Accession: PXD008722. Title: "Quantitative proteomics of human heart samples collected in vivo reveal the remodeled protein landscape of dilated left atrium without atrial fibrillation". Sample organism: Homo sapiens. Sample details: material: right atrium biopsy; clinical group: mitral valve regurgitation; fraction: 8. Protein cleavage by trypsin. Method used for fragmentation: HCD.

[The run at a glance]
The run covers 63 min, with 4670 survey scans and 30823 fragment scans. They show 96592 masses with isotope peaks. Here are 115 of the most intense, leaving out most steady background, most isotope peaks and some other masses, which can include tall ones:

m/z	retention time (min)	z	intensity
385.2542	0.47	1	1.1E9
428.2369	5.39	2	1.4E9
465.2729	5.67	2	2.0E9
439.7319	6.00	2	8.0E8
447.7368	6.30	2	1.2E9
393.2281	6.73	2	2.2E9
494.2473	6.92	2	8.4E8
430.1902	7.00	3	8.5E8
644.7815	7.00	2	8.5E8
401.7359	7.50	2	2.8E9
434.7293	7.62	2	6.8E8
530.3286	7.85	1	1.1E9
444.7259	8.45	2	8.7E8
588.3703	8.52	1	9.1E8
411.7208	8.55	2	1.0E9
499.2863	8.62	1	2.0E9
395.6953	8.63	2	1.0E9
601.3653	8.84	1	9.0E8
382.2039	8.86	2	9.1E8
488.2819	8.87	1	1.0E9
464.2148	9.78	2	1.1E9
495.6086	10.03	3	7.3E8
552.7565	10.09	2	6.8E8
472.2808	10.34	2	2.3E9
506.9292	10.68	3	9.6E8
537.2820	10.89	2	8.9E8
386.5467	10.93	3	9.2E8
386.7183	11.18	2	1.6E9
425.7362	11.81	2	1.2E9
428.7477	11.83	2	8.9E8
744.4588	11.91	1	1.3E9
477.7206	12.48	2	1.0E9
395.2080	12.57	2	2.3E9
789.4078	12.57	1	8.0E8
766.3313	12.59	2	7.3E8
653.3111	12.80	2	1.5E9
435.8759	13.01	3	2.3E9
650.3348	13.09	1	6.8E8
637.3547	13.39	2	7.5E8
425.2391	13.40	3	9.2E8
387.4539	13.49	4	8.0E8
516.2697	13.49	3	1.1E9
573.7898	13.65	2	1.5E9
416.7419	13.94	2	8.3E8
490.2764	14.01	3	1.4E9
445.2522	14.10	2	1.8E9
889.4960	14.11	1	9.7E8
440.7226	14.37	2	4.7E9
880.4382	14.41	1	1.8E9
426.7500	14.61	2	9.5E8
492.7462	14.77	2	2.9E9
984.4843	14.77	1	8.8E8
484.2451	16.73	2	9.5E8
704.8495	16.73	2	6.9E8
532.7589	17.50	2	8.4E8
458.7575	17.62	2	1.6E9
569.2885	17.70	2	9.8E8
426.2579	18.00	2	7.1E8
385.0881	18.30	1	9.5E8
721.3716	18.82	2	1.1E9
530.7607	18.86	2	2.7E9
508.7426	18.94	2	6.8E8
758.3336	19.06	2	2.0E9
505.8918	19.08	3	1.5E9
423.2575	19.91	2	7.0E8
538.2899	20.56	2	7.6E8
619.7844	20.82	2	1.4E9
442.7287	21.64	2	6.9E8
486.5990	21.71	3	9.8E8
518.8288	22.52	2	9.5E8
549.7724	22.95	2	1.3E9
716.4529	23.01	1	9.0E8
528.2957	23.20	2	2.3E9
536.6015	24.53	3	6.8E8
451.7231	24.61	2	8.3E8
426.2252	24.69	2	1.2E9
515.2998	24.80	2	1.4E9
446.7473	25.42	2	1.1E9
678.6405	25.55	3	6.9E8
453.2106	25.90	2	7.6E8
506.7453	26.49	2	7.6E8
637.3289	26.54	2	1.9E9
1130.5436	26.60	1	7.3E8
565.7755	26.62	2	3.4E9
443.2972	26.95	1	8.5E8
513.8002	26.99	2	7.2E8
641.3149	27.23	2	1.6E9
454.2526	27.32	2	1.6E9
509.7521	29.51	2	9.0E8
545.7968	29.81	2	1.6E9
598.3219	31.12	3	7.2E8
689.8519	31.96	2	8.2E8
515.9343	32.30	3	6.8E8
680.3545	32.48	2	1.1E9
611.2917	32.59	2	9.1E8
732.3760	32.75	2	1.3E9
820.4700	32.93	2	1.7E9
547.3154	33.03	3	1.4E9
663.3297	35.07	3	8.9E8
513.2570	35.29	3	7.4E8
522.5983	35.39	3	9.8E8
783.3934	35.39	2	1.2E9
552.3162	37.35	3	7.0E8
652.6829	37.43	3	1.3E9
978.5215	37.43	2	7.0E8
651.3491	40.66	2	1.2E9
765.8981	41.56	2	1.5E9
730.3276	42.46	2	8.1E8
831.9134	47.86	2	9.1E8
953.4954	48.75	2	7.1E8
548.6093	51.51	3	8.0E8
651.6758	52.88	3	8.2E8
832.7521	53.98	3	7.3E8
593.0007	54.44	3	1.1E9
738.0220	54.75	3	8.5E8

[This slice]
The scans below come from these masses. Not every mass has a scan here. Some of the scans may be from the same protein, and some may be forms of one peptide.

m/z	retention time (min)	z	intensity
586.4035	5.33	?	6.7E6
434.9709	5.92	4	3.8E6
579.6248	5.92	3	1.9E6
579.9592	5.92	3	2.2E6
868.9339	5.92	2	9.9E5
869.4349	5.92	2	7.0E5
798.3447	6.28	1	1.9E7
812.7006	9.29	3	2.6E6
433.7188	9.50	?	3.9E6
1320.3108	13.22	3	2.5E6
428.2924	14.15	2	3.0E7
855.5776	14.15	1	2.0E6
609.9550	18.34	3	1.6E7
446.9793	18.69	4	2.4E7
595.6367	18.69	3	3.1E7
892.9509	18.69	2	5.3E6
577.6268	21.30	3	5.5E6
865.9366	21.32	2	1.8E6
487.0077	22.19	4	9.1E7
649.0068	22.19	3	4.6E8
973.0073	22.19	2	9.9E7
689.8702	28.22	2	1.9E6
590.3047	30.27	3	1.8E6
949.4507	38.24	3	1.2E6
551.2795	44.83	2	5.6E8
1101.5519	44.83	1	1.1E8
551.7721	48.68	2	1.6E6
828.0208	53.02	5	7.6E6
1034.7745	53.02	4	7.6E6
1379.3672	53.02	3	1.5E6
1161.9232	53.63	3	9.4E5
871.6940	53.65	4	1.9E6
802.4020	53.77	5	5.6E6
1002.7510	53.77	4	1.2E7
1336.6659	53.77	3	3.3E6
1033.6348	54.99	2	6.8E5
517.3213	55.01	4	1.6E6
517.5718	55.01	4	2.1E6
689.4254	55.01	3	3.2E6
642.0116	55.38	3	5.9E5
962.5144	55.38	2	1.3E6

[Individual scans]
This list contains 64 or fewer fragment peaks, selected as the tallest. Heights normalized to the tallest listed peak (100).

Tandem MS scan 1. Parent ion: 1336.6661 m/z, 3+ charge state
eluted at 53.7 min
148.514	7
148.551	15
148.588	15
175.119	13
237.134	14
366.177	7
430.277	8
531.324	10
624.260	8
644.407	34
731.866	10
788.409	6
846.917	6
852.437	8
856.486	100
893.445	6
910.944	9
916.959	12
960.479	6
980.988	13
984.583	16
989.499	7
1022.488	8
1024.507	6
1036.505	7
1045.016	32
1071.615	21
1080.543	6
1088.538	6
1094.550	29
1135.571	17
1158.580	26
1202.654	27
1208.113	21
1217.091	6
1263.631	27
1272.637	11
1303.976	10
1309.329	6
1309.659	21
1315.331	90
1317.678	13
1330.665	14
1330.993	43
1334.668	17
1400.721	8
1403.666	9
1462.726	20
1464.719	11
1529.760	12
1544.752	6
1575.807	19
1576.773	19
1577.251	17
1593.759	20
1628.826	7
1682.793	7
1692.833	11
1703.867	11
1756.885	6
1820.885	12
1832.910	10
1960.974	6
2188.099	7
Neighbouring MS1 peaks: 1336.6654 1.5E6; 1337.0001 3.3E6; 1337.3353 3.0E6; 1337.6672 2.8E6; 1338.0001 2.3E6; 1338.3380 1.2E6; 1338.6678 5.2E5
Assignment: VHEEEIRELQAQLQEQQVQVEM(ox)DMSKPDLTAALR - very high
Peak labels: 175.119 -> y1 | 430.277 -> y4 | 531.324 -> y5 | 644.407 -> y6 | 856.486 -> y8 | 984.583 -> y9 | 1071.615 -> y10 | 1202.654 -> y11 | 1317.678 -> y12 | 1464.719 -> y13 | 1593.759 -> y14 | 1692.833 -> y15 | 846.917 -> y15++ | 1820.885 -> y16 | 910.944 -> y16++ | 960.479 -> y17++ | 1024.507 -> y18++ | 1088.538 -> y19++ | 1217.091 -> y21++ | 237.134 -> b2 | 366.177 -> b3 | 624.260 -> b5 | 893.445 -> b7 | 1022.488 -> b8 | 1135.571 -> b9 | 1263.631 -> b10 | 1334.668 -> b11 | 1462.726 -> b12 | 731.866 -> b12++ | 1575.807 -> b13 | 788.409 -> b13++ | 1703.867 -> b14 | 852.437 -> b14++ | 1832.910 -> b15 | 916.959 -> b15++ | 1960.974 -> b16 | 980.988 -> b16++ | 1045.016 -> b17++ | 2188.099 -> b18 | 1094.550 -> b18++ | 1158.580 -> b19++ | 1208.113 -> b20++ | 1272.637 -> b21++ | 1403.666 -> b23++ | 1682.793 -> b28++ | 1400.721 -> y13-CH4SO | 1529.760 -> y14-CH4SO | 1628.826 -> y15-CH4SO | 1756.885 -> y16-CH4SO | 1036.505 -> b17-NH3++ | 1315.331 -> parent-CH4SO+++ | 1330.665 -> parent-H2O+++ | 1330.993 -> parent-NH3+++

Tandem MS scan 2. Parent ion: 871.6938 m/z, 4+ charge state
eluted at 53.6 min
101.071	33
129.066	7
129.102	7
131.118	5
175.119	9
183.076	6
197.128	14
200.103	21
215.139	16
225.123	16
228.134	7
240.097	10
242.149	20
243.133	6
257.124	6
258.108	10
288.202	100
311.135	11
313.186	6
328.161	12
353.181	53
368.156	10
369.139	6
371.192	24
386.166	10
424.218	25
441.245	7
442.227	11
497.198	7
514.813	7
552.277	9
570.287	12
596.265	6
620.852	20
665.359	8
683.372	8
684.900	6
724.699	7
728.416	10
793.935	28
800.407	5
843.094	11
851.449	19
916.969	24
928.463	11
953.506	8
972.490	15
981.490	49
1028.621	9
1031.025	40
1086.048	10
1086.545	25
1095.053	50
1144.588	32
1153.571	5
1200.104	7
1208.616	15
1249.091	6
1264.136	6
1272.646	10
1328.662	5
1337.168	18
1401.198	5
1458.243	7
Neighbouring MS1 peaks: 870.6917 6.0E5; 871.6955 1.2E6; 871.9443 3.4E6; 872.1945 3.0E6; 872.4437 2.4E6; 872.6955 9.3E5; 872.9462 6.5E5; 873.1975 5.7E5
Assignment: ELQAQLQEQQVQVEMDMSKPDLTAALRDIR - very high
Peak labels: 175.119 -> y1 | 288.202 -> y2 | 1028.621 -> y9 | 514.813 -> y9++ | 620.852 -> y11++ | 684.900 -> y12++ | 728.416 -> y13++ | 793.935 -> y14++ | 851.449 -> y15++ | 916.969 -> y16++ | 981.490 -> y17++ | 1031.025 -> y18++ | 1095.053 -> y19++ | 1144.588 -> y20++ | 1208.616 -> y21++ | 1272.646 -> y22++ | 1337.168 -> y23++ | 1401.198 -> y24++ | 243.133 -> b2 | 371.192 -> b3 | 442.227 -> b4 | 570.287 -> b5 | 683.372 -> b6 | 972.490 -> y17-H2O++ | 1086.048 -> y19-H2O++ | 1086.545 -> y19-NH3++ | 1200.104 -> y21-NH3++ | 1264.136 -> y22-NH3++ | 1328.662 -> y23-NH3++ | 225.123 -> b2-H2O | 353.181 -> b3-H2O | 424.218 -> b4-H2O | 552.277 -> b5-H2O | 665.359 -> b6-H2O | 215.139 -> a2 | 200.103 -> int QA | 228.134 -> int QV | 240.097 -> int QE-H2O | 242.149 -> int LQ | 257.124 -> int QQ | 258.108 -> int QE | 313.186 -> int LQA | 328.161 -> int QAQ | 368.156 -> int QEQ-H2O | 386.166 -> int QEQ | 441.245 -> int LQAQ | 101.071 -> immonium Q

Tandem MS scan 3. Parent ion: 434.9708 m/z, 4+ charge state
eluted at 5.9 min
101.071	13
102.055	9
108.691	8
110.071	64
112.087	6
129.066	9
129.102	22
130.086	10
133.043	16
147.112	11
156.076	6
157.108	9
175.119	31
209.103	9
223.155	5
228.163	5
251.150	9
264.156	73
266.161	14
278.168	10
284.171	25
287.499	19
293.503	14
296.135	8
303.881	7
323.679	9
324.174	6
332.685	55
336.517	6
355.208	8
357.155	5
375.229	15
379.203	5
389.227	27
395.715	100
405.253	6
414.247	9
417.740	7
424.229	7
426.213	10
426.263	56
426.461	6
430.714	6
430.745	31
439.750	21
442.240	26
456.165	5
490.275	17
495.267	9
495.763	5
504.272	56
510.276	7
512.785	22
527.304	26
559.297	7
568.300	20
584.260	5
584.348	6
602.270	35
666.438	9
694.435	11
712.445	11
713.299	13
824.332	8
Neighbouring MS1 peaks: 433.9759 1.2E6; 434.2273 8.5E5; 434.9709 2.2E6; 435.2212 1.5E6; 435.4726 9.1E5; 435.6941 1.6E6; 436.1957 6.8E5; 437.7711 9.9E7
Assignment: RRVDHLTEQC(cam)SAHK - very high
Peak labels: 147.112 -> y1 | 284.171 -> y2 | 355.208 -> y3 | 442.240 -> y4 | 602.270 -> y5 | 157.108 -> b2++ | 527.304 -> b4 | 264.156 -> b4++ | 332.685 -> b5++ | 389.227 -> b6++ | 439.750 -> b7++ | 293.503 -> b7+++ | 504.272 -> b8++ | 336.517 -> b8+++ | 568.300 -> b9++ | 379.203 -> b9+++ | 129.102 -> y1-H2O | 130.086 -> y1-NH3 | 266.161 -> y2-H2O | 424.229 -> y4-H2O | 584.260 -> y5-H2O | 713.299 -> y6-NH3 | 357.155 -> y6-NH3++ | 510.276 -> b4-NH3 | 323.679 -> b5-H2O++ | 324.174 -> b5-NH3++ | 430.745 -> b7-H2O++ | 495.267 -> b8-H2O++ | 495.763 -> b8-NH3++ | 559.297 -> b9-H2O++ | 430.714 -> parent-NH3++++ | 209.103 -> int AH | 223.155 -> int HL-CO | 251.150 -> int HL | 296.135 -> int SAH | 456.165 -> int C(cam)SAH | 101.071 -> immonium Q | 102.055 -> immonium E | 110.071 -> immonium H | 112.087 -> immonium R-NH3 | 133.043 -> immonium C(cam)

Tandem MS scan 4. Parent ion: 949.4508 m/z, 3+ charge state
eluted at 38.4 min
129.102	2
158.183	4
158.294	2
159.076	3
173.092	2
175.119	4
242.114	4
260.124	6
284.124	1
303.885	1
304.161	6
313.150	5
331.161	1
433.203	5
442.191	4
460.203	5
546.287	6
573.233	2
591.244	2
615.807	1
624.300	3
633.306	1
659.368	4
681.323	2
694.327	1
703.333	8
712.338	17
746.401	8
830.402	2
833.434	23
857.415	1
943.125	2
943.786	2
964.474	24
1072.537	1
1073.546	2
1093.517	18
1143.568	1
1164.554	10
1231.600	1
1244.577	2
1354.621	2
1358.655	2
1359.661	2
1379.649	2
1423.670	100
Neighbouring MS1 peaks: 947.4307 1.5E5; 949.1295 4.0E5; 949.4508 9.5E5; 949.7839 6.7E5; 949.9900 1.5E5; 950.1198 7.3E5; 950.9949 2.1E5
Assignment: VAADGESREESLIQ(deam)ESASKEQYYVR with an M+1 precursor - moderate; or VAADGESREESLIQESASKEQYYVR with an M+2 precursor - very low
Peak labels, taking the likeliest candidate: 175.119 -> y1 | 857.415 -> y6 | 1072.537 -> y8 | 1143.568 -> y9 | 615.807 -> y10++ | 1359.661 -> y11 | 1244.577 -> b12 | 943.125 -> parent-H2O+++ | 1073.546 -> y8 isotope

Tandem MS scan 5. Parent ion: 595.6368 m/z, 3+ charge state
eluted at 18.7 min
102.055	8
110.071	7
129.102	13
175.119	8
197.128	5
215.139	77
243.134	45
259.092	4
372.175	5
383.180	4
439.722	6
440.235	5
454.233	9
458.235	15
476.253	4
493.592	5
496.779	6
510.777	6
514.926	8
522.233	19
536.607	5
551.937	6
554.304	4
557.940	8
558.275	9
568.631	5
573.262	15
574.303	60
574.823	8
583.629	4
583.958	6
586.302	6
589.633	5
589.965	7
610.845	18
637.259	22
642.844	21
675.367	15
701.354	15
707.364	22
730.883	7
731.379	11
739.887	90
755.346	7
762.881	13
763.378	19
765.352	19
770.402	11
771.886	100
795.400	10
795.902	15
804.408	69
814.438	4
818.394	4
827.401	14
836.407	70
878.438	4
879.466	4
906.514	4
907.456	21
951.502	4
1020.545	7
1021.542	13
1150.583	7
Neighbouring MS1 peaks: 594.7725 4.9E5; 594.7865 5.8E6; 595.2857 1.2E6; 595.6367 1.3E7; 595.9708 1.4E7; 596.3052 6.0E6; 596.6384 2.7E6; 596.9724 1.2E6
Assignment: LEEEIRHLKDEM(ox)AR - very high
Peak labels: 175.119 -> y1 | 522.233 -> y4 | 637.259 -> y5 | 765.352 -> y6 | 383.180 -> y6++ | 878.438 -> y7 | 439.722 -> y7++ | 586.302 -> y9++ | 642.844 -> y10++ | 707.364 -> y11++ | 771.886 -> y12++ | 514.926 -> y12+++ | 836.407 -> y13++ | 557.940 -> y13+++ | 243.134 -> b2 | 372.175 -> b3 | 770.402 -> b6 | 907.456 -> b7 | 454.233 -> b7++ | 1020.545 -> b8 | 510.777 -> b8++ | 574.823 -> b9++ | 458.235 -> y4-CH4SO | 573.262 -> y5-CH4SO | 701.354 -> y6-CH4SO | 814.438 -> y7-CH4SO | 951.502 -> y8-CH4SO | 554.304 -> y9-CH4SO++ | 610.845 -> y10-CH4SO++ | 675.367 -> y11-CH4SO++ | 739.887 -> y12-CH4SO++ | 762.881 -> y12-H2O++ | 763.378 -> y12-NH3++ | 804.408 -> y13-CH4SO++ | 827.401 -> y13-H2O++ | 215.139 -> a2 | 879.466 -> a7 | 574.303 -> parent-CH4SO+++ | 589.633 -> parent-H2O+++ | 589.965 -> parent-NH3+++ | 259.092 -> int EE | 102.055 -> immonium E | 110.071 -> immonium H | 558.275 -> y13+++ isotope

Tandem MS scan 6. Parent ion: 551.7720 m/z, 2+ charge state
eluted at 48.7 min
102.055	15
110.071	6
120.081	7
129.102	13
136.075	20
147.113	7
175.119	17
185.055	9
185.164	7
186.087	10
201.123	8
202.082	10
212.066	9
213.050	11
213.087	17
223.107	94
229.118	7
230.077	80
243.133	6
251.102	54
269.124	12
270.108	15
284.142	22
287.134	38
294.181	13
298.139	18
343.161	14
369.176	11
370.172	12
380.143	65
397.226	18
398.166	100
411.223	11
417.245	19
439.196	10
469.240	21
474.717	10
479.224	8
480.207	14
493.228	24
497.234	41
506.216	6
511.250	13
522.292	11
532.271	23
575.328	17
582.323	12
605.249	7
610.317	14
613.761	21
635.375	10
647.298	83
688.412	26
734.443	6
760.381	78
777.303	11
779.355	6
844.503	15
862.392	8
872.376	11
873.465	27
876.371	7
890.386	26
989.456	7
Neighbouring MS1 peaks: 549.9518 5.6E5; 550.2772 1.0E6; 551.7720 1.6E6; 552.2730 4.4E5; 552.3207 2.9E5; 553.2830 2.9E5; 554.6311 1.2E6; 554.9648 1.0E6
Assignment: DNLLDDLQ(deam)R - very high
Peak labels: 175.119 -> y1 | 417.245 -> y3 | 532.271 -> y4 | 647.298 -> y5 | 760.381 -> y6 | 873.465 -> y7 | 230.077 -> b2 | 343.161 -> b3 | 287.134 -> y2-NH3 | 212.066 -> b2-H2O | 213.050 -> b2-NH3 | 202.082 -> a2

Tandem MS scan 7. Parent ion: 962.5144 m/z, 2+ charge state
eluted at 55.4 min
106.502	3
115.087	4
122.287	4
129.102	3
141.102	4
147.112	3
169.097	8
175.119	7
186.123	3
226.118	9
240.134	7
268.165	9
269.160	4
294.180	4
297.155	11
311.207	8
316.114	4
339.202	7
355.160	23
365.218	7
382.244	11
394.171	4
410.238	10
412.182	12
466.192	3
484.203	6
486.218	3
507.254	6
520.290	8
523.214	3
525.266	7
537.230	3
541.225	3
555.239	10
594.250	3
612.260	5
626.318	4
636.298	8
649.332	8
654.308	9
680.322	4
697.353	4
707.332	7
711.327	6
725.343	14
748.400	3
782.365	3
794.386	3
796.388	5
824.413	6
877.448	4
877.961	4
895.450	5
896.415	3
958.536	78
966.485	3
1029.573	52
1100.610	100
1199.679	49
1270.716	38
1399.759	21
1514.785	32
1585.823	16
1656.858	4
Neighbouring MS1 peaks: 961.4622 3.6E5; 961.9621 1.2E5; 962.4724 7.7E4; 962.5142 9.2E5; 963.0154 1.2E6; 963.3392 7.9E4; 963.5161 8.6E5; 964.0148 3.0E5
Assignment: LGPAADEAVAAPLVETMLR - very high
Peak labels: 175.119 -> y1 | 520.290 -> y4 | 649.332 -> y5 | 748.400 -> y6 | 958.536 -> y8 | 1029.573 -> y9 | 1100.610 -> y10 | 1199.679 -> y11 | 1270.716 -> y12 | 1399.759 -> y13 | 1514.785 -> y14 | 1585.823 -> y15 | 1656.858 -> y16 | 268.165 -> b3 | 339.202 -> b4 | 410.238 -> b5 | 525.266 -> b6 | 654.308 -> b7 | 725.343 -> b8 | 824.413 -> b9 | 895.450 -> b10 | 966.485 -> b11 | 507.254 -> b6-H2O | 636.298 -> b7-H2O | 707.332 -> b8-H2O | 311.207 -> a4 | 382.244 -> a5 | 626.318 -> a7 | 697.353 -> a8 | 141.102 -> int PA-CO | 169.097 -> int PA | 226.118 -> int GPA | 240.134 -> int PAA | 297.155 -> int GPAA | 316.114 -> int ADE | 355.160 -> int PAAD | 484.203 -> int PAADE | 555.239 -> int PAADEA

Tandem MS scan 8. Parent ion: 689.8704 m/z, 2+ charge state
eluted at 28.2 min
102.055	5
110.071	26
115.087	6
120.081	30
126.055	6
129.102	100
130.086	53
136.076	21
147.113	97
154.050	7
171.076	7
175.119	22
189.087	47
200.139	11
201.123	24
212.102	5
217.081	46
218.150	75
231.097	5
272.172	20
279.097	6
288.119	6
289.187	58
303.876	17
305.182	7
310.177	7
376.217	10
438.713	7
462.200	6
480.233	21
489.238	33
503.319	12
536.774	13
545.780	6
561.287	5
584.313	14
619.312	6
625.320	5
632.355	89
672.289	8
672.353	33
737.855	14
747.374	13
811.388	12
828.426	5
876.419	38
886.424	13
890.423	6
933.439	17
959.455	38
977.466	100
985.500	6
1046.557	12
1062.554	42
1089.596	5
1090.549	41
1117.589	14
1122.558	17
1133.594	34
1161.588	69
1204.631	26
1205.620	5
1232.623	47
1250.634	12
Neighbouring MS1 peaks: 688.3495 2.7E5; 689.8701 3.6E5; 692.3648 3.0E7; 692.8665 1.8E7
Assignment: DIRAQYETIAAK - very high
Peak labels: 147.113 -> y1 | 218.150 -> y2 | 289.187 -> y3 | 503.319 -> y5 | 632.355 -> y6 | 584.313 -> b5 | 747.374 -> b6 | 876.419 -> b7 | 438.713 -> b7++ | 977.466 -> b8 | 489.238 -> b8++ | 1090.549 -> b9 | 545.780 -> b9++ | 1161.588 -> b10 | 1232.623 -> b11 | 129.102 -> y1-H2O | 130.086 -> y1-NH3 | 200.139 -> y2-H2O | 1133.594 -> y10-NH3 | 959.455 -> b8-H2O | 480.233 -> b8-H2O++ | 536.774 -> b9-H2O++ | 201.123 -> a2 | 1062.554 -> a9 | 1204.631 -> a11 | 231.097 -> int ET | 102.055 -> immonium E | 136.076 -> immonium Y

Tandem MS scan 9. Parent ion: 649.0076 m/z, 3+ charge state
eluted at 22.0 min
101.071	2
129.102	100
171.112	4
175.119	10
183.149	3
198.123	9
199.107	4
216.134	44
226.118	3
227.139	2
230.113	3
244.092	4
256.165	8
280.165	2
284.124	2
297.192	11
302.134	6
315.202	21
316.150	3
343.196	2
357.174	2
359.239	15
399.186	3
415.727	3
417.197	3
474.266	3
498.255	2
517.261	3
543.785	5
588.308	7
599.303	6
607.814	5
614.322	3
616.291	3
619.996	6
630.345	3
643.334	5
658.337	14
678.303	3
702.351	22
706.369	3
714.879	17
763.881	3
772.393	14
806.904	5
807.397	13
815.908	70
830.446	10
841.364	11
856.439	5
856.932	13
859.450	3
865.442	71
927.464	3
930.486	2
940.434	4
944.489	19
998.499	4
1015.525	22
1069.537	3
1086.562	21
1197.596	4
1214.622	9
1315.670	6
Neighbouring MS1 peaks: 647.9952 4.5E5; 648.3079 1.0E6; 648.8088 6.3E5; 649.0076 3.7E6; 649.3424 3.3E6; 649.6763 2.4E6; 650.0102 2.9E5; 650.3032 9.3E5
Assignment: SKVSDLTQAANKNNDALR - very high
Peak labels: 175.119 -> y1 | 359.239 -> y3 | 474.266 -> y4 | 588.308 -> y5 | 702.351 -> y6 | 830.446 -> y7 | 415.727 -> y7++ | 944.489 -> y8 | 1015.525 -> y9 | 1086.562 -> y10 | 543.785 -> y10++ | 1214.622 -> y11 | 607.814 -> y11++ | 1315.670 -> y12 | 658.337 -> y12++ | 714.879 -> y13++ | 772.393 -> y14++ | 815.908 -> y15++ | 865.442 -> y16++ | 619.996 -> y17+++ | 216.134 -> b2 | 315.202 -> b3 | 517.261 -> b5 | 630.345 -> b6 | 859.450 -> b8 | 930.486 -> b9 | 927.464 -> y8-NH3 | 998.499 -> y9-NH3 | 1069.537 -> y10-NH3 | 1197.596 -> y11-NH3 | 599.303 -> y11-NH3++ | 706.369 -> y13-NH3++ | 763.881 -> y14-NH3++ | 806.904 -> y15-H2O++ | 807.397 -> y15-NH3++ | 856.439 -> y16-H2O++ | 856.932 -> y16-NH3++ | 198.123 -> b2-H2O | 199.107 -> b2-NH3 | 297.192 -> b3-H2O | 643.334 -> parent-NH3+++ | 230.113 -> int TQ | 284.124 -> int VSD-H2O | 302.134 -> int VSD | 316.150 -> int SDL | 343.196 -> int LTQ | 417.197 -> int SDLT | 101.071 -> immonium Q

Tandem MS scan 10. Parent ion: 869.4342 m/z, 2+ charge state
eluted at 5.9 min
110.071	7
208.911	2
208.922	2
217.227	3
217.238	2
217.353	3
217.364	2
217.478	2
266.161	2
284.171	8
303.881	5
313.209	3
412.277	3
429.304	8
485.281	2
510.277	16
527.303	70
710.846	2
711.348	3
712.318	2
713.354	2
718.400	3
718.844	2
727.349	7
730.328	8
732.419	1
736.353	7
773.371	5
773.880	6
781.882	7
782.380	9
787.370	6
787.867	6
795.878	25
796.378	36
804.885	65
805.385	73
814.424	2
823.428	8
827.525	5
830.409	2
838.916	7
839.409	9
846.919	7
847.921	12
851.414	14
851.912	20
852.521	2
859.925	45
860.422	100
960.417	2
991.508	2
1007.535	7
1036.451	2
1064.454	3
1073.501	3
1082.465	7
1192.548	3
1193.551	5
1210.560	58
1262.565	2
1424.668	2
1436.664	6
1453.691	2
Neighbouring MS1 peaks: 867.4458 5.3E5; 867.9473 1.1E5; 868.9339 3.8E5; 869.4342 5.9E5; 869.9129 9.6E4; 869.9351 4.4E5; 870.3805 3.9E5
Assignment: RRVDHLTEQC(cam)SAHK with an M+1 precursor - very high
Peak labels: 284.171 -> y2 | 730.328 -> y6 | 960.417 -> y8 | 1073.501 -> y9 | 1210.560 -> y10 | 313.209 -> b2 | 412.277 -> b3 | 527.303 -> b4 | 1007.535 -> b8 | 1453.691 -> b12 | 727.349 -> b12++ | 795.878 -> b13++ | 266.161 -> y2-H2O | 712.318 -> y6-H2O | 1192.548 -> y10-H2O | 781.882 -> y13-H2O++ | 510.277 -> b4-NH3 | 1436.664 -> b12-NH3 | 787.370 -> b13-NH3++ | 859.925 -> parent-H2O++ | 860.422 -> parent-NH3++ | 110.071 -> immonium H | 782.380 -> y13-H2O++ isotope | 787.867 -> b13-NH3++ isotope | 796.378 -> b13++ isotope | 1193.551 -> y10-H2O isotope

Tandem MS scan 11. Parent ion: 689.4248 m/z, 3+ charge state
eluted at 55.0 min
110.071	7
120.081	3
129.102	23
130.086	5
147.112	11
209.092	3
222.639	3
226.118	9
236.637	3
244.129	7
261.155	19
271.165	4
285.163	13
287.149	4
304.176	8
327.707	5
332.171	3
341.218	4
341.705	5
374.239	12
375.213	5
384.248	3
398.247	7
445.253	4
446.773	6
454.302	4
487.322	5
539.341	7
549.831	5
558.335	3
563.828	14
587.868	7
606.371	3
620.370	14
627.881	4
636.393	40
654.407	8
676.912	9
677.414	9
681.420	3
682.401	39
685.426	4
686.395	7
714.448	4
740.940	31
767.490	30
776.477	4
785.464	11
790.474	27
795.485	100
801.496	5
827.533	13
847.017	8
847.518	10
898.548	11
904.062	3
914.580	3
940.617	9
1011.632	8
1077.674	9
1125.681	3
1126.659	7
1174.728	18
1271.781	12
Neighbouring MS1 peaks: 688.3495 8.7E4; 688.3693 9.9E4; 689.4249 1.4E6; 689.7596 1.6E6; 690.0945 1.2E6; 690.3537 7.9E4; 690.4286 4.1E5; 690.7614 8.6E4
Assignment: FRAPPILPPHLLQVILNK - very high
Peak labels: 147.112 -> y1 | 261.155 -> y2 | 374.239 -> y3 | 487.322 -> y4 | 714.448 -> y6 | 827.533 -> y7 | 940.617 -> y8 | 1077.674 -> y9 | 539.341 -> y9++ | 1174.728 -> y10 | 587.868 -> y10++ | 1271.781 -> y11 | 636.393 -> y11++ | 304.176 -> b2 | 375.213 -> b3 | 236.637 -> b4++ | 285.163 -> b5++ | 682.401 -> b6 | 341.705 -> b6++ | 795.485 -> b7 | 398.247 -> b7++ | 446.773 -> b8++ | 1126.659 -> b10 | 563.828 -> b10++ | 620.370 -> b11++ | 676.912 -> b12++ | 740.940 -> b13++ | 790.474 -> b14++ | 847.017 -> b15++ | 129.102 -> y1-H2O | 130.086 -> y1-NH3 | 244.129 -> y2-NH3 | 627.881 -> y11-NH3++ | 287.149 -> b2-NH3 | 654.407 -> a6 | 767.490 -> a7 | 332.171 -> int PPH | 341.218 -> int LQV | 445.253 -> int LPPH | 454.302 -> int LLQV | 558.335 -> int PPHLL | 686.395 -> int PPHLLQ | 110.071 -> immonium H | 120.081 -> immonium F | 677.414 -> b12++ isotope | 847.518 -> b15++ isotope

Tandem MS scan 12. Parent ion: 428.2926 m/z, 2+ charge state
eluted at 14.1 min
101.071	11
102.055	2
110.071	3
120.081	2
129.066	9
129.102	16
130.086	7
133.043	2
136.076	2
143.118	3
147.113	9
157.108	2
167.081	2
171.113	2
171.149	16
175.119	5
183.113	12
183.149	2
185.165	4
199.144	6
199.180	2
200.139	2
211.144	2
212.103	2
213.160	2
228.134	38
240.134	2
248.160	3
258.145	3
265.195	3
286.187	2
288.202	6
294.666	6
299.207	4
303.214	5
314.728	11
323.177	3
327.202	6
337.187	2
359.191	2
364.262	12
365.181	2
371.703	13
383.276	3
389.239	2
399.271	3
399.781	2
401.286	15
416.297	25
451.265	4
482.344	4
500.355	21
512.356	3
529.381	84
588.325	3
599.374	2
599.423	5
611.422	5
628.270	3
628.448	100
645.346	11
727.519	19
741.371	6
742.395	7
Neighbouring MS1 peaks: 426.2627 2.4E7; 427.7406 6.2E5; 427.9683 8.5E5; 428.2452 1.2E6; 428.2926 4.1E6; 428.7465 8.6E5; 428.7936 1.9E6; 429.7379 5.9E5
Assignment: GAVVILRK - very high
Peak labels: 147.113 -> y1 | 303.214 -> y2 | 416.297 -> y3 | 529.381 -> y4 | 265.195 -> y4++ | 628.448 -> y5 | 314.728 -> y5++ | 727.519 -> y6 | 364.262 -> y6++ | 399.781 -> y7++ | 129.066 -> b2 | 228.134 -> b3 | 327.202 -> b4 | 129.102 -> y1-H2O | 130.086 -> y1-NH3 | 286.187 -> y2-NH3 | 399.271 -> y3-NH3 | 512.356 -> y4-NH3 | 611.422 -> y5-NH3 | 101.071 -> a2 | 200.139 -> a3 | 299.207 -> a4 | 143.118 -> int AV-CO | 171.113 -> int AV | 171.149 -> int VV-CO | 185.165 -> int VI-CO | 199.144 -> int VV | 213.160 -> int VI | 383.276 -> int ILR | 482.344 -> int VILR

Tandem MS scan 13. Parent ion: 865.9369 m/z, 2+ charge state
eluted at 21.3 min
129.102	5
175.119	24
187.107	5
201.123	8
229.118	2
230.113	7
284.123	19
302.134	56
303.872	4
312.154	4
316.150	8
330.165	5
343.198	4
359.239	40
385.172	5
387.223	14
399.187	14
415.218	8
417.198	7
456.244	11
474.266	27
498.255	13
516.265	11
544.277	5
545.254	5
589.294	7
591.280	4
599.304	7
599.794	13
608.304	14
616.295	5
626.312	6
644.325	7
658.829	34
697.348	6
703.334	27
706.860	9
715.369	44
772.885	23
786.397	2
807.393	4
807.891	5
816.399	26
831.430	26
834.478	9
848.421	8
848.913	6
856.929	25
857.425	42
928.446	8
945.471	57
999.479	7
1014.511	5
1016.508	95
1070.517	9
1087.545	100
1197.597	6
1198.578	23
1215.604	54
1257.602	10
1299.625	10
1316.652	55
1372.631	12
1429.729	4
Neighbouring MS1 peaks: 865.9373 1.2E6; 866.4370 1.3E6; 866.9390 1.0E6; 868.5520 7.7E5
Compared with scan 9, this peptide measures about 214.14 Da lighter. Recurring here: that scan's y1, y3 and y4.
Assignment: VSDLTQAANKNN(deam)DALR - very high
Peak labels: 175.119 -> y1 | 359.239 -> y3 | 474.266 -> y4 | 589.294 -> y5 | 703.334 -> y6 | 831.430 -> y7 | 945.471 -> y8 | 1016.508 -> y9 | 1087.545 -> y10 | 544.277 -> y10++ | 1215.604 -> y11 | 608.304 -> y11++ | 1316.652 -> y12 | 658.829 -> y12++ | 1429.729 -> y13 | 772.885 -> y14++ | 816.399 -> y15++ | 187.107 -> b2 | 302.134 -> b3 | 415.218 -> b4 | 516.265 -> b5 | 644.325 -> b6 | 786.397 -> b8 | 1257.602 -> b12 | 1372.631 -> b13 | 928.446 -> y8-NH3 | 999.479 -> y9-NH3 | 1070.517 -> y10-NH3 | 1197.597 -> y11-H2O | 1198.578 -> y11-NH3 | 599.304 -> y11-H2O++ | 599.794 -> y11-NH3++ | 1299.625 -> y12-NH3 | 706.860 -> y13-NH3++ | 807.393 -> y15-H2O++ | 807.891 -> y15-NH3++ | 284.123 -> b3-H2O | 498.255 -> b5-H2O | 626.312 -> b6-H2O | 697.348 -> b7-H2O | 387.223 -> a4 | 856.929 -> parent-H2O++ | 857.425 -> parent-NH3++ | 201.123 -> int DL-CO | 229.118 -> int DL | 230.113 -> int TQ | 312.154 -> int DLT-H2O | 316.150 -> int SDL | 330.165 -> int DLT | 343.198 -> int LTQ | 417.198 -> int SDLT

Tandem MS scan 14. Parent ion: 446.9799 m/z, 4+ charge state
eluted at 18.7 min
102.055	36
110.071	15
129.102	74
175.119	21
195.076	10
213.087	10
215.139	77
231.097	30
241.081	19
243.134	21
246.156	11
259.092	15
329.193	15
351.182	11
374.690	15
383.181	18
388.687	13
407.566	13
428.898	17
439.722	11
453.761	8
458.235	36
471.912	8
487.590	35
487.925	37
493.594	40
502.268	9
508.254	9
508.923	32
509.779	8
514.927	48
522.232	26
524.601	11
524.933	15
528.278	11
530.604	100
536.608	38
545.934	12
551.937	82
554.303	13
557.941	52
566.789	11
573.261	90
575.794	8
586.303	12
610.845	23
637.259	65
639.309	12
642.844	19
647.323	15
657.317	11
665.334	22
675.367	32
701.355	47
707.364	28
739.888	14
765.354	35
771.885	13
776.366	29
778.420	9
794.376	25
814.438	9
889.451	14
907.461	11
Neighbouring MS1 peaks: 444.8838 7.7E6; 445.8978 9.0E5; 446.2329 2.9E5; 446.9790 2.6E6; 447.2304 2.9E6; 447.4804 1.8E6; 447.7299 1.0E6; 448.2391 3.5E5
Same neutral mass as scan 5, in a different charge state and at about the same time. Shared peaks include scan 5's y6++, y7++, y9++, y10++, y11++, y12++, y12+++ and y13+++.
Assignment: LEEEIRHLKDEM(ox)AR - very high
Peak labels: 175.119 -> y1 | 246.156 -> y2 | 522.232 -> y4 | 637.259 -> y5 | 765.354 -> y6 | 383.181 -> y6++ | 439.722 -> y7++ | 508.254 -> y8++ | 586.303 -> y9++ | 642.844 -> y10++ | 428.898 -> y10+++ | 707.364 -> y11++ | 471.912 -> y11+++ | 771.885 -> y12++ | 514.927 -> y12+++ | 557.941 -> y13+++ | 243.134 -> b2 | 907.461 -> b7 | 329.193 -> y3-CH4SO | 458.235 -> y4-CH4SO | 573.261 -> y5-CH4SO | 701.355 -> y6-CH4SO | 351.182 -> y6-CH4SO++ | 814.438 -> y7-CH4SO | 554.303 -> y9-CH4SO++ | 610.845 -> y10-CH4SO++ | 675.367 -> y11-CH4SO++ | 739.888 -> y12-CH4SO++ | 889.451 -> b7-H2O | 502.268 -> b8-NH3++ | 215.139 -> a2 | 528.278 -> int EEIR | 102.055 -> immonium E | 110.071 -> immonium H

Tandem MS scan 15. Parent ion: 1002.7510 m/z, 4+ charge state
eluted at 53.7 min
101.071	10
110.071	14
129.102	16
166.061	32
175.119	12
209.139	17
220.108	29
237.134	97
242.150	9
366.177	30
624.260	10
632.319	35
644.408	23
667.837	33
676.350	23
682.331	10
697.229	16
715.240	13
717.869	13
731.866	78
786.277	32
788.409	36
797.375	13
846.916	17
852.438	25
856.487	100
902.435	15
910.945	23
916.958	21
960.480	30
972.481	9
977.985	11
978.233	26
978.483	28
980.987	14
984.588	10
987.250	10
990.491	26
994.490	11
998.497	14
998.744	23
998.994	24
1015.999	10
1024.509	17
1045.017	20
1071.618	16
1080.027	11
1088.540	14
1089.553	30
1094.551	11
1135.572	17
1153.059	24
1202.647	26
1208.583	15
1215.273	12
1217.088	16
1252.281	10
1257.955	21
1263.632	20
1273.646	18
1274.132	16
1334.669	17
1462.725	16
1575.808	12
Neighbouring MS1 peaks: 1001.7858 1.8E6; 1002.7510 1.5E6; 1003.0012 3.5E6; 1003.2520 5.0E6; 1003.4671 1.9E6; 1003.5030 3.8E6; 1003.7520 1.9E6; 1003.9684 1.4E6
Same neutral mass as scan 1, in a different charge state and at about the same time. The peaks in common include scan 1's y10, y11, y15++, y16++, y17++, y18++, y19++ and y21++.
Assignment: VHEEEIRELQAQLQEQQVQVEM(ox)DMSKPDLTAALR - high; or VHEEEIRELQAQLQEQQVQVEMDM(ox)SKPDLTAALR - very low
Peak labels, taking the likeliest candidate: 175.119 -> y1 | 644.408 -> y6 | 856.487 -> y8 | 984.588 -> y9 | 1071.618 -> y10 | 1202.647 -> y11 | 797.375 -> y14++ | 846.916 -> y15++ | 910.945 -> y16++ | 960.480 -> y17++ | 1024.509 -> y18++ | 1088.540 -> y19++ | 1153.059 -> y20++ | 1217.088 -> y21++ | 1257.955 -> y32+++ | 977.985 -> y33++++ | 237.134 -> b2 | 366.177 -> b3 | 624.260 -> b5 | 1135.572 -> b9 | 1263.632 -> b10 | 632.319 -> b10++ | 1334.669 -> b11 | 667.837 -> b11++ | 1462.725 -> b12 | 731.866 -> b12++ | 1575.808 -> b13 | 788.409 -> b13++ | 852.438 -> b14++ | 916.958 -> b15++ | 980.987 -> b16++ | 1045.017 -> b17++ | 1094.551 -> b18++ | 902.435 -> y16-NH3++ | 1015.999 -> y18-NH3++ | 1080.027 -> y19-NH3++ | 1208.583 -> y21-NH3++ | 972.481 -> b16-NH3++ | 209.139 -> a2 | 998.497 -> parent-NH3++++ | 242.150 -> int LQ | 101.071 -> immonium Q | 110.071 -> immonium H | 978.233 -> y33++++ isotope | 978.483 -> y33++++ 2nd isotope | 998.744 -> parent-NH3++++ isotope | 998.994 -> parent-NH3++++ 2nd isotope

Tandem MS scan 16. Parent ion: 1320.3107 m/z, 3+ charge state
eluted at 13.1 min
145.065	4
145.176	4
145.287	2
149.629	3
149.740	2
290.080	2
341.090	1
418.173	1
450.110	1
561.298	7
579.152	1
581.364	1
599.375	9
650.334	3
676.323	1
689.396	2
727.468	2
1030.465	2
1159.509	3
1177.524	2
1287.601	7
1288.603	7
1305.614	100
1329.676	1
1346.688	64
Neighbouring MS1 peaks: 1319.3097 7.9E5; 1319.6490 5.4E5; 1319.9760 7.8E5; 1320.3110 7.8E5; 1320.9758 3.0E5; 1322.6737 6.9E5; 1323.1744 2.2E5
Assignment: unassigned

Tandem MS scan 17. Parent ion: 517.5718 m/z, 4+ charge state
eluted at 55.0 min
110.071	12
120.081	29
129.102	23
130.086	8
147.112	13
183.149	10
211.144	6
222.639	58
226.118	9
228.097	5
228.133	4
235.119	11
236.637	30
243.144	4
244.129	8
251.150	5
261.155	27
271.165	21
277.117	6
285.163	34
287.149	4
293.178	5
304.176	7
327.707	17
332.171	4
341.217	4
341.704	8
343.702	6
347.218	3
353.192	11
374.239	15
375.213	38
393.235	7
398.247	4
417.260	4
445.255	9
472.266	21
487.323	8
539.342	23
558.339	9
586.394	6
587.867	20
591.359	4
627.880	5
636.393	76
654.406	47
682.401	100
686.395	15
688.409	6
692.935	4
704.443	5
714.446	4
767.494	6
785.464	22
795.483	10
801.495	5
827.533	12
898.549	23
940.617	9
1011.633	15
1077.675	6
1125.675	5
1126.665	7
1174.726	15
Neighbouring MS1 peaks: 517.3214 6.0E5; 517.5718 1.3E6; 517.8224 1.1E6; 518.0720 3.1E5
Assignment: FRAPPILPPHLLQVILNK with an M+1 precursor - very high
Peak labels: 147.112 -> y1 | 261.155 -> y2 | 374.239 -> y3 | 487.323 -> y4 | 586.394 -> y5 | 714.446 -> y6 | 827.533 -> y7 | 940.617 -> y8 | 1077.675 -> y9 | 539.342 -> y9++ | 1174.726 -> y10 | 587.867 -> y10++ | 636.393 -> y11++ | 692.935 -> y12++ | 304.176 -> b2 | 375.213 -> b3 | 472.266 -> b4 | 236.637 -> b4++ | 285.163 -> b5++ | 682.401 -> b6 | 341.704 -> b6++ | 795.483 -> b7 | 398.247 -> b7++ | 129.102 -> y1-H2O | 130.086 -> y1-NH3 | 243.144 -> y2-H2O | 244.129 -> y2-NH3 | 627.880 -> y11-NH3++ | 287.149 -> b2-NH3 | 347.218 -> a3 | 654.406 -> a6 | 767.494 -> a7 | 183.149 -> int PI-CO | 211.144 -> int PI | 228.133 -> int QV | 235.119 -> int PH | 251.150 -> int HL | 332.171 -> int PPH | 341.217 -> int LQV | 445.255 -> int LPPH | 558.339 -> int PPHLL | 686.395 -> int PPHLLQ | 688.409 -> int PHLLQV | 110.071 -> immonium H | 120.081 -> immonium F

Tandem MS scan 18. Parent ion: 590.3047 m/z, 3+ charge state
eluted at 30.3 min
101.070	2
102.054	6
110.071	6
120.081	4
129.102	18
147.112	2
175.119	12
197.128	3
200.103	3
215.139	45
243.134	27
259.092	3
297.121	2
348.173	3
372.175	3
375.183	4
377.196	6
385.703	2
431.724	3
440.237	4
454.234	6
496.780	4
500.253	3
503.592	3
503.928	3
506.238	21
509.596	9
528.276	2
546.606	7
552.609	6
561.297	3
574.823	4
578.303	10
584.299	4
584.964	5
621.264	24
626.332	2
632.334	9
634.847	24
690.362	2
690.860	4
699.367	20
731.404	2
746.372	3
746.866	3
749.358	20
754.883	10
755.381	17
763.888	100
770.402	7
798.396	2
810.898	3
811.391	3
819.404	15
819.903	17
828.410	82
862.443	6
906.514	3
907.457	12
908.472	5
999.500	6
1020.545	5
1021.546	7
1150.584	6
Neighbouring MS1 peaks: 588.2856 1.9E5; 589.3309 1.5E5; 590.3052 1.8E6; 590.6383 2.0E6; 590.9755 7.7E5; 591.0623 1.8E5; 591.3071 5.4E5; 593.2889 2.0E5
Relative to scan 5, the neutral mass is about 16.00 Da lighter. The peaks in common include that scan's b2, b3, b6, b7, b7++, b8, b9++ and y1. Moved by the same mass, divided by the ion's charge: that scan's y4 to 506.238, y5 to 621.264, y6 to 749.358, y6++ to 375.183, y7 to 862.443.
Assignment: LEEEIRHLKDEMAR - very high
Peak labels: 175.119 -> y1 | 377.196 -> y3 | 506.238 -> y4 | 621.264 -> y5 | 749.358 -> y6 | 375.183 -> y6++ | 862.443 -> y7 | 431.724 -> y7++ | 999.500 -> y8 | 500.253 -> y8++ | 578.303 -> y9++ | 634.847 -> y10++ | 699.367 -> y11++ | 763.888 -> y12++ | 509.596 -> y12+++ | 828.410 -> y13++ | 552.609 -> y13+++ | 243.134 -> b2 | 372.175 -> b3 | 770.402 -> b6 | 385.703 -> b6++ | 907.457 -> b7 | 454.234 -> b7++ | 1020.545 -> b8 | 574.823 -> b9++ | 632.334 -> b10++ | 626.332 -> y10-NH3++ | 690.362 -> y11-H2O++ | 690.860 -> y11-NH3++ | 754.883 -> y12-H2O++ | 755.381 -> y12-NH3++ | 819.404 -> y13-H2O++ | 819.903 -> y13-NH3++ | 215.139 -> a2 | 584.299 -> parent-H2O+++ | 259.092 -> int EE | 528.276 -> int EEIR | 102.054 -> immonium E | 110.071 -> immonium H

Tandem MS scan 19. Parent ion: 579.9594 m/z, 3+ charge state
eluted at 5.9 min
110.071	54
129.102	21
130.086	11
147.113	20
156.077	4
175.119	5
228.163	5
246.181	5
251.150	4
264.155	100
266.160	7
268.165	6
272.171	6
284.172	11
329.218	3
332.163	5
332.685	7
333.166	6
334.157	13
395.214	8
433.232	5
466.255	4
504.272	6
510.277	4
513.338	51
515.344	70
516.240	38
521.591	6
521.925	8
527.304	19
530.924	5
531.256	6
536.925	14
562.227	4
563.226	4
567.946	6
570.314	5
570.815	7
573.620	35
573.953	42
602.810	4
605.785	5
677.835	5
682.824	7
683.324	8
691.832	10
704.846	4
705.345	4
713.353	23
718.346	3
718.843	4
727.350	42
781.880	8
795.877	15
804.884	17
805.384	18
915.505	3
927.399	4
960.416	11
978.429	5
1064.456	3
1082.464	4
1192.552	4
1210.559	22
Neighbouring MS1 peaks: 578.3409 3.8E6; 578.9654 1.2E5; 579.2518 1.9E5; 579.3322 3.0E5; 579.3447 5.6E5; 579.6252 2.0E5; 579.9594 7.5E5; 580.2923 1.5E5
Assignment: RRVDHLTEQC(cam)SAHK with an M+1 precursor - very high
Peak labels: 147.113 -> y1 | 284.172 -> y2 | 960.416 -> y8 | 1210.559 -> y10 | 605.785 -> y10++ | 527.304 -> b4 | 264.155 -> b4++ | 332.685 -> b5++ | 504.272 -> b8++ | 691.832 -> b11++ | 727.350 -> b12++ | 795.877 -> b13++ | 129.102 -> y1-H2O | 130.086 -> y1-NH3 | 266.160 -> y2-H2O | 1192.552 -> y10-H2O | 781.880 -> y13-H2O++ | 510.277 -> b4-NH3 | 682.824 -> b11-H2O++ | 683.324 -> b11-NH3++ | 718.346 -> b12-H2O++ | 718.843 -> b12-NH3++ | 573.620 -> parent-H2O+++ | 573.953 -> parent-NH3+++ | 251.150 -> int HL | 110.071 -> immonium H

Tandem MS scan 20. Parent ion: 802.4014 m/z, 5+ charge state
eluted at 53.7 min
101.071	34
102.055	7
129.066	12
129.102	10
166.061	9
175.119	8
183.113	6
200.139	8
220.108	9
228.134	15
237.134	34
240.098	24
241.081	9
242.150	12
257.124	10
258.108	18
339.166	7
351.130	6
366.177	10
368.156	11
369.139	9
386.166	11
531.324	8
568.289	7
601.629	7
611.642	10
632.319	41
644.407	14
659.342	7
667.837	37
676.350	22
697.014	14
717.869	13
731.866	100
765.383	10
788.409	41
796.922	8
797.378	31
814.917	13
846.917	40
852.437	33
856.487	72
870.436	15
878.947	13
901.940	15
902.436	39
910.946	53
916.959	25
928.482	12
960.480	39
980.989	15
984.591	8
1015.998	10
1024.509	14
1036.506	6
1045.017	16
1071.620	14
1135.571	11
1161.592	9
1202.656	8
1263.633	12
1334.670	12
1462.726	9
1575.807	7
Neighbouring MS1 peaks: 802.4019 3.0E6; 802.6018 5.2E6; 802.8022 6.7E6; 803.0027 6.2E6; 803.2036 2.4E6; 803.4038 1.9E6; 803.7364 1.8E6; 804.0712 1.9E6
Same neutral mass as scan 15, at another charge and at about the same time. Shared peaks include that scan's y9, y10, y11, y14++, y15++, y16++, y17++ and y18++.
Assignment: VHEEEIRELQAQLQEQQVQVEM(ox)DMSKPDLTAALR - very high
Peak labels: 175.119 -> y1 | 531.324 -> y5 | 644.407 -> y6 | 856.487 -> y8 | 984.591 -> y9 | 1071.620 -> y10 | 1202.656 -> y11 | 659.342 -> y12++ | 797.378 -> y14++ | 846.917 -> y15++ | 910.946 -> y16++ | 960.480 -> y17++ | 1024.509 -> y18++ | 237.134 -> b2 | 366.177 -> b3 | 1135.571 -> b9 | 568.289 -> b9++ | 1263.633 -> b10 | 632.319 -> b10++ | 1334.670 -> b11 | 667.837 -> b11++ | 1462.726 -> b12 | 731.866 -> b12++ | 1575.807 -> b13 | 788.409 -> b13++ | 852.437 -> b14++ | 916.959 -> b15++ | 611.642 -> b15+++ | 980.989 -> b16++ | 1045.017 -> b17++ | 697.014 -> b17+++ | 765.383 -> y14-CH4SO++ | 814.917 -> y15-CH4SO++ | 878.947 -> y16-CH4SO++ | 901.940 -> y16-H2O++ | 902.436 -> y16-NH3++ | 928.482 -> y17-CH4SO++ | 1015.998 -> y18-NH3++ | 1036.506 -> b17-NH3++ | 200.139 -> int QV-CO | 228.134 -> int QV | 240.098 -> int QE-H2O | 242.150 -> int LQ | 257.124 -> int QQ | 258.108 -> int QE | 368.156 -> int QEQ-H2O | 386.166 -> int QEQ | 101.071 -> immonium Q | 102.055 -> immonium E

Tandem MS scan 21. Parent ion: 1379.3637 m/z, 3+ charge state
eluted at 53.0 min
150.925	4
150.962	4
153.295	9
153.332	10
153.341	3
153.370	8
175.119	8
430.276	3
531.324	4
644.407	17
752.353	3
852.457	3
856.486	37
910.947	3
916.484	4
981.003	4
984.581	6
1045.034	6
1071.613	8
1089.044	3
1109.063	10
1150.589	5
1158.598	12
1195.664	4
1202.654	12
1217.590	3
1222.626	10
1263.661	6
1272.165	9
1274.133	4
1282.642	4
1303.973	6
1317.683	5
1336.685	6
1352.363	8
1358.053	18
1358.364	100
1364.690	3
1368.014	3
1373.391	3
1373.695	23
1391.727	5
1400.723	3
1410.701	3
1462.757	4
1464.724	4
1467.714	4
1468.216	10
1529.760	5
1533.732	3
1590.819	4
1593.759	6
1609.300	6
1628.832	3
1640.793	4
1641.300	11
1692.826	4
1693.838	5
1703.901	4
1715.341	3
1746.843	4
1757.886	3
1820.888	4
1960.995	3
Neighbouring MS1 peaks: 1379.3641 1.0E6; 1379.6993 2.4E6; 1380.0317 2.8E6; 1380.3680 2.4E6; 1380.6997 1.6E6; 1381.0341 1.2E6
Against scan 1, this peptide measures about 128.09 Da heavier. The peaks in common include scan 1's y10, y11, y12, y13, y14, y15, y16 and y16++. Shifted by that mass: scan 1's b5 to 752.353 (b6 here), b8 to 1150.589 (b9 here), b9 to 1263.661 (b10 here), b10 to 1391.727 (b11 here), b11 to 1462.757 (b12 here).
Assignment: KVHEEEIRELQAQLQEQQVQVEM(ox)DMSKPDLTAALR - very high
Peak labels: 175.119 -> y1 | 430.276 -> y4 | 531.324 -> y5 | 644.407 -> y6 | 856.486 -> y8 | 984.581 -> y9 | 1071.613 -> y10 | 1202.654 -> y11 | 1317.683 -> y12 | 1464.724 -> y13 | 1593.759 -> y14 | 1692.826 -> y15 | 1820.888 -> y16 | 910.947 -> y16++ | 752.353 -> b6 | 1150.589 -> b9 | 1263.661 -> b10 | 1391.727 -> b11 | 1462.757 -> b12 | 1590.819 -> b13 | 1703.901 -> b14 | 852.457 -> b14++ | 916.484 -> b15++ | 1960.995 -> b16 | 981.003 -> b16++ | 1045.034 -> b17++ | 1109.063 -> b18++ | 1158.598 -> b19++ | 1222.626 -> b20++ | 1272.165 -> b21++ | 1336.685 -> b22++ | 1467.714 -> b24++ | 1640.793 -> b27++ | 1746.843 -> b29++ | 1400.723 -> y13-CH4SO | 1529.760 -> y14-CH4SO | 1628.832 -> y15-CH4SO | 1373.695 -> parent-NH3+++ | 1468.216 -> b24++ isotope | 1641.300 -> b27++ isotope | 1693.838 -> y15 isotope

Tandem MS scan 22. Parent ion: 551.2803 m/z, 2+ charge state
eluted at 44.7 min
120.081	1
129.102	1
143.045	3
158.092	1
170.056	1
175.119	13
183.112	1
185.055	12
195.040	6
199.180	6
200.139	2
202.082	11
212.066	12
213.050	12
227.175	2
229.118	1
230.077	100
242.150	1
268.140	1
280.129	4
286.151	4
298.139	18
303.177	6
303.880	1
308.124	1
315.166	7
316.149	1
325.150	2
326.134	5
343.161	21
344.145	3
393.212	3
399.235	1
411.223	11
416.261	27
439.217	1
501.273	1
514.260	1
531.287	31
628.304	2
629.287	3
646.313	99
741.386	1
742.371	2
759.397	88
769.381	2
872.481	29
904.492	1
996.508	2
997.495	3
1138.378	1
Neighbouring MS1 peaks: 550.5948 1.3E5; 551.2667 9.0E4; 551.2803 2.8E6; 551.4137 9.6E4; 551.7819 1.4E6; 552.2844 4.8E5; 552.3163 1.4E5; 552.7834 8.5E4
Against scan 6, this peptide measures about 0.98 Da lighter. Shared peaks include that scan's b2, b3 and y1. Moved by the same mass: scan 6's y3 to 416.261, y4 to 531.287, y5 to 646.313, y6 to 759.397, y7 to 872.481.
Assignment: DNLLDDLQR - very high
Peak labels: 175.119 -> y1 | 303.177 -> y2 | 416.261 -> y3 | 531.287 -> y4 | 646.313 -> y5 | 759.397 -> y6 | 872.481 -> y7 | 230.077 -> b2 | 343.161 -> b3 | 158.092 -> y1-NH3 | 286.151 -> y2-NH3 | 399.235 -> y3-NH3 | 514.260 -> y4-NH3 | 628.304 -> y5-H2O | 629.287 -> y5-NH3 | 741.386 -> y6-H2O | 742.371 -> y6-NH3 | 212.066 -> b2-H2O | 213.050 -> b2-NH3 | 325.150 -> b3-H2O | 326.134 -> b3-NH3 | 439.217 -> b4-NH3 | 202.082 -> a2 | 315.166 -> a3 | 199.180 -> int LL-CO | 227.175 -> int LL | 229.118 -> int LD | 242.150 -> int LQ | 344.145 -> int LDD

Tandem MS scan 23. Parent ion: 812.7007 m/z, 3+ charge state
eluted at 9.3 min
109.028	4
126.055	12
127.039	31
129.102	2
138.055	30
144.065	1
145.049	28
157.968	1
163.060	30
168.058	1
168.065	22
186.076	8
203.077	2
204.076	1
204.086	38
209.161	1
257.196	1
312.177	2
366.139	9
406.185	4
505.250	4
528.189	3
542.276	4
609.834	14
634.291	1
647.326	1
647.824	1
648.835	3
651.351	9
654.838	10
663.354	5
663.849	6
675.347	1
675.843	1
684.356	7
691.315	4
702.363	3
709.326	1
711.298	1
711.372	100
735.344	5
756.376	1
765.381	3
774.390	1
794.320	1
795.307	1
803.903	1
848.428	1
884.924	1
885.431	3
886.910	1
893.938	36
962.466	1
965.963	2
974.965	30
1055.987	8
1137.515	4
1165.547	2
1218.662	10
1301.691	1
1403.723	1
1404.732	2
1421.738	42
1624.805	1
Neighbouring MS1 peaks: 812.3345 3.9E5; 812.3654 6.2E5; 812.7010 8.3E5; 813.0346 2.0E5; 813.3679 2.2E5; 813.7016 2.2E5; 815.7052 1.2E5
Assignment: KKN(HexNAc2Hex5)ITLDC(cam)AR with an M+1 precursor - high
Peak labels: 406.185 -> y3 | 634.291 -> y5 | 735.344 -> y6 | 848.428 -> y7 | 962.466 -> y8 | 257.196 -> b2 | 129.102 -> b2++ | 138.055 -> oxonium HexNAc fragment | 144.065 -> oxonium HexNAc fragment | 168.065 -> oxonium HexNAc-2H2O | 186.076 -> oxonium HexNAc-H2O | 204.086 -> oxonium HexNAc | 366.139 -> oxonium HexHexNAc | 528.189 -> oxonium Hex2HexNAc | 542.276 -> Y2+++ | 609.834 -> Y0++ | 711.372 -> Y1++ | 893.938 -> Y3++ | 974.965 -> Y4++ | 1055.987 -> Y5++ | 1218.662 -> Y0 | 1421.738 -> Y1 | 1624.805 -> Y2

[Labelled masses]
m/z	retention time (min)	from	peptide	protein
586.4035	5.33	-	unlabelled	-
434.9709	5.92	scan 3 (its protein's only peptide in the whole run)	RRVDHLTEQC(cam)SAHK	CCDC141 (rests on one peptide)
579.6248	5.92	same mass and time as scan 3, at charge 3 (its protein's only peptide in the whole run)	RRVDHLTEQC(cam)SAHK	CCDC141 (rests on one peptide)
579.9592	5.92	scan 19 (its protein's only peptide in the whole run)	RRVDHLTEQC(cam)SAHK with an M+1 precursor	CCDC141 (rests on one peptide)
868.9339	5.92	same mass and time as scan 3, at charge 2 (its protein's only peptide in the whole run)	RRVDHLTEQC(cam)SAHK	CCDC141 (rests on one peptide)
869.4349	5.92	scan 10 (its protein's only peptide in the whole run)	RRVDHLTEQC(cam)SAHK with an M+1 precursor	CCDC141 (rests on one peptide)
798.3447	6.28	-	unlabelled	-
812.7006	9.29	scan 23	KKN(HexNAc2Hex5)ITLDC(cam)AR with an M+1 precursor	ITGA7
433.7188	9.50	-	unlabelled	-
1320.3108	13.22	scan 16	unlabelled	-
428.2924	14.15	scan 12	GAVVILRK	ITGA7
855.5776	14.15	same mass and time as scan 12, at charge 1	GAVVILRK	ITGA7
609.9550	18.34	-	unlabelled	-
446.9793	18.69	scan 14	LEEEIRHLKDEM(ox)AR	DES
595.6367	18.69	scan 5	LEEEIRHLKDEM(ox)AR	DES
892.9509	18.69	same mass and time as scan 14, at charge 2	LEEEIRHLKDEM(ox)AR	DES
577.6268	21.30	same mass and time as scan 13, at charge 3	VSDLTQAANKNN(deam)DALR	DES
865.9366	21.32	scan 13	VSDLTQAANKNN(deam)DALR	DES
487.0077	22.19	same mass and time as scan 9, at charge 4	SKVSDLTQAANKNNDALR	DES
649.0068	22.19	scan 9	SKVSDLTQAANKNNDALR	DES
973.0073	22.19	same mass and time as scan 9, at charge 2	SKVSDLTQAANKNNDALR	DES
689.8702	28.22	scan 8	DIRAQYETIAAK	DES
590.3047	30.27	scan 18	LEEEIRHLKDEMAR	DES
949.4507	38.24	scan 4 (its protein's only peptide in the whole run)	VAADGESREESLIQ(deam)ESASKEQYYVR with an M+1 precursor (uncertain)	BICD2 (rests on one peptide)
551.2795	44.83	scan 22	DNLLDDLQR	DES
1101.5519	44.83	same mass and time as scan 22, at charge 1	DNLLDDLQR	DES
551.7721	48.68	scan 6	DNLLDDLQ(deam)R	DES
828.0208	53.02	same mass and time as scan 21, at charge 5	KVHEEEIRELQAQLQEQQVQVEM(ox)DMSKPDLTAALR	DES
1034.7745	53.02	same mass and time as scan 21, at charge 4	KVHEEEIRELQAQLQEQQVQVEM(ox)DMSKPDLTAALR	DES
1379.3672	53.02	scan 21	KVHEEEIRELQAQLQEQQVQVEM(ox)DMSKPDLTAALR	DES
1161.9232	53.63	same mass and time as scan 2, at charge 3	ELQAQLQEQQVQVEMDMSKPDLTAALRDIR	DES
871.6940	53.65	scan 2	ELQAQLQEQQVQVEMDMSKPDLTAALRDIR	DES
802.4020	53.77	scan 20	VHEEEIRELQAQLQEQQVQVEM(ox)DMSKPDLTAALR	DES
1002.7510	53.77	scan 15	VHEEEIRELQAQLQEQQVQVEM(ox)DMSKPDLTAALR (site uncertain)	DES
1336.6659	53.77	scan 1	VHEEEIRELQAQLQEQQVQVEM(ox)DMSKPDLTAALR	DES
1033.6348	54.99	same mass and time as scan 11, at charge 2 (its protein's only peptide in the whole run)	FRAPPILPPHLLQVILNK	PRKAB1 (rests on one peptide)
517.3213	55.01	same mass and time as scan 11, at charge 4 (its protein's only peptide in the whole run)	FRAPPILPPHLLQVILNK	PRKAB1 (rests on one peptide)
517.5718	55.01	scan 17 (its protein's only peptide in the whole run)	FRAPPILPPHLLQVILNK with an M+1 precursor	PRKAB1 (rests on one peptide)
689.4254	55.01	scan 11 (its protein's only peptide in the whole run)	FRAPPILPPHLLQVILNK	PRKAB1 (rests on one peptide)
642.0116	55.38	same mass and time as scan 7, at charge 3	LGPAADEAVAAPLVETMLR	CARNS1
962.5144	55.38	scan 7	LGPAADEAVAAPLVETMLR	CARNS1

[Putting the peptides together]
- Scans 1, 2, 5, 6, 8, 9, 13, 14, 15, 18, 20, 21 and 22: 8 peptides of Desmin (DES, P17661). These scans cover residues 181-189, 241-287, 298-315 and 370-383 of its 470 residues.
- Scans 12 and 23: 2 peptides of Integrin alpha-7 (ITGA7, Q13683). These scans cover residues 336-343 and 987-996 of its 1181 residues.